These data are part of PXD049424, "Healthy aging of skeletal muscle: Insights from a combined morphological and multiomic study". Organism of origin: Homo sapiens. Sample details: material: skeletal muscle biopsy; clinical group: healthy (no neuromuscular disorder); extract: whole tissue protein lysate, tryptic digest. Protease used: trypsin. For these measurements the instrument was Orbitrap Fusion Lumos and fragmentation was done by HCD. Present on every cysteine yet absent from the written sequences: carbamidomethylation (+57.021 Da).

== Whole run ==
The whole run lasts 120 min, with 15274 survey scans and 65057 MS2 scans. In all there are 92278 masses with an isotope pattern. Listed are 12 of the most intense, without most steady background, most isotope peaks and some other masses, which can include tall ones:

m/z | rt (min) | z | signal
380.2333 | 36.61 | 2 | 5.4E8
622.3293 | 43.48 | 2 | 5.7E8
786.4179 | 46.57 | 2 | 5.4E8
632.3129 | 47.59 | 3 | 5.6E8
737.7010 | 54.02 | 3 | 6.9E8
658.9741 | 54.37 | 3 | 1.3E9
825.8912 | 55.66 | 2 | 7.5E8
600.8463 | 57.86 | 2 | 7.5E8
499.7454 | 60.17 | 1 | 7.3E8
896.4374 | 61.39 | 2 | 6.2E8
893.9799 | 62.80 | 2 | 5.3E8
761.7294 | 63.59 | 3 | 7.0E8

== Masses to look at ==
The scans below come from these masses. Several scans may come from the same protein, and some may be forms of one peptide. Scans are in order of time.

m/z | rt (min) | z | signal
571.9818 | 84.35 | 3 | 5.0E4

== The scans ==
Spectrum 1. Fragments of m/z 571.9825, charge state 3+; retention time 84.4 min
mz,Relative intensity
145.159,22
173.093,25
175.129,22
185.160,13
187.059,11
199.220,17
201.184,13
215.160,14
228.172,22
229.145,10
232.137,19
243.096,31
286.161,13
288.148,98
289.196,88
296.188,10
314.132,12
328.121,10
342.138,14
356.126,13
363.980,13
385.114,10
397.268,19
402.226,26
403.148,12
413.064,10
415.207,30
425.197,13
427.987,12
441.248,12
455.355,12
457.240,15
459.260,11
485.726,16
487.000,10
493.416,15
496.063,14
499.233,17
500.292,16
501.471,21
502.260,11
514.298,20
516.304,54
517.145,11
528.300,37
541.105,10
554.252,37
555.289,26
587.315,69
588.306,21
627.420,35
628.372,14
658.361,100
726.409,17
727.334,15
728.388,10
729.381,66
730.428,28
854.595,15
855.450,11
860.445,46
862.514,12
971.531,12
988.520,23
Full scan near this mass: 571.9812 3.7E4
Peptide candidates:
- TAIEIVVQMAAANGIGR (0.99)
Source protein: Phosphoglucomutase-like protein 5 (PGM5, Q15124)
Labelled peaks: 173.09 -> b2, 232.14 -> y2, 415.21 -> b4, 516.30 -> y5, 528.30 -> b5, 587.32 -> y6, 658.36 -> y7, 729.38 -> y8, 860.45 -> y9, 988.52 -> y10

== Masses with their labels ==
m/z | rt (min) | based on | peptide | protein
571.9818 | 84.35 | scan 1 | TAIEIVVQMAAANGIGR | PGM5